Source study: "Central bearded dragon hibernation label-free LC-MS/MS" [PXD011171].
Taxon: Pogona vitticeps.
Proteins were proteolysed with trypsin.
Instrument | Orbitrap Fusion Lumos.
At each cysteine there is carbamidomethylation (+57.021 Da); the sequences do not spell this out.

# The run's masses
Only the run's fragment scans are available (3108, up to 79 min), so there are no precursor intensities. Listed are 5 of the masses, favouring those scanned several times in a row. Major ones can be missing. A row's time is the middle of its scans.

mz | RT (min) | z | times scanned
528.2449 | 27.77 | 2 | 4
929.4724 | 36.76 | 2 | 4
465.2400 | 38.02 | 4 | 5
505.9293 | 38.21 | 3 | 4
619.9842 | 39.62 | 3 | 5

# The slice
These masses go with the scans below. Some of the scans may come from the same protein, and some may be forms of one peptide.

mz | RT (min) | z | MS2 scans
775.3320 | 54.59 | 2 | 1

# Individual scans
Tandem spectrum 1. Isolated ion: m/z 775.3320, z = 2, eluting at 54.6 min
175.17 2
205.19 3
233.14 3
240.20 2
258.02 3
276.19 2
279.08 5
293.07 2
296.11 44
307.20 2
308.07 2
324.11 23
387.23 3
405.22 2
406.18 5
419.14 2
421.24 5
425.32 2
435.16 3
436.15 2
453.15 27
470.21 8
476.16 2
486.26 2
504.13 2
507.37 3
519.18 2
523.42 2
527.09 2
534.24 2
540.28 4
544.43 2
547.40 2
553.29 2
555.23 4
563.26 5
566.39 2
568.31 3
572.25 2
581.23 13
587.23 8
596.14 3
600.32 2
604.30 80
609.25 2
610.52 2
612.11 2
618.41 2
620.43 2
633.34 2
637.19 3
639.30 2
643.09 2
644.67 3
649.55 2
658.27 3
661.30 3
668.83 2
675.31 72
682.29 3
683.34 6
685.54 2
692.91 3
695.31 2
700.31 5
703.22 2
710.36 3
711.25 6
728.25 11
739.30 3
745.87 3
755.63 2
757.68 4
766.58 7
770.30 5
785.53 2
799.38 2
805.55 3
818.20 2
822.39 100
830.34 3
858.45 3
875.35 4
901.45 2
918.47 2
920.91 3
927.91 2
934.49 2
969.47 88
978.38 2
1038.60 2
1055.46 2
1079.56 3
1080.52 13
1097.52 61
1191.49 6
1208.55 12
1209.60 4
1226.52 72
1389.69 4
Peak assignments: 406.18: y_3 +CAR; 604.30: y_5 +PT; 675.31: y_6 +A; 822.39: y_7 +F; 969.47: y_8 +F; 1097.52: y_9 +Q; 1226.52: y_10 +E; 695.31: y_11(2+) +Y; 324.11: b_2 +CY; 453.15: b_3 +E; 728.25: b_5 +QF; 875.35: b_6 +F; 658.27: y_6-NH3; 1080.52: y_9-NH3; 1208.55: y_10-H2O; 711.25: b_5-NH3; 296.11: a_2
Suggested sequence: CYEQFFAPTCAR
ID confidence: 99%
Other contenders: none
Protein: LIM domain-binding protein 3 isoform X1 (LDB3, A0A6J0ULN4)

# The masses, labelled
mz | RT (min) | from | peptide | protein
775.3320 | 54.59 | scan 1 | CYEQFFAPTCAR | LDB3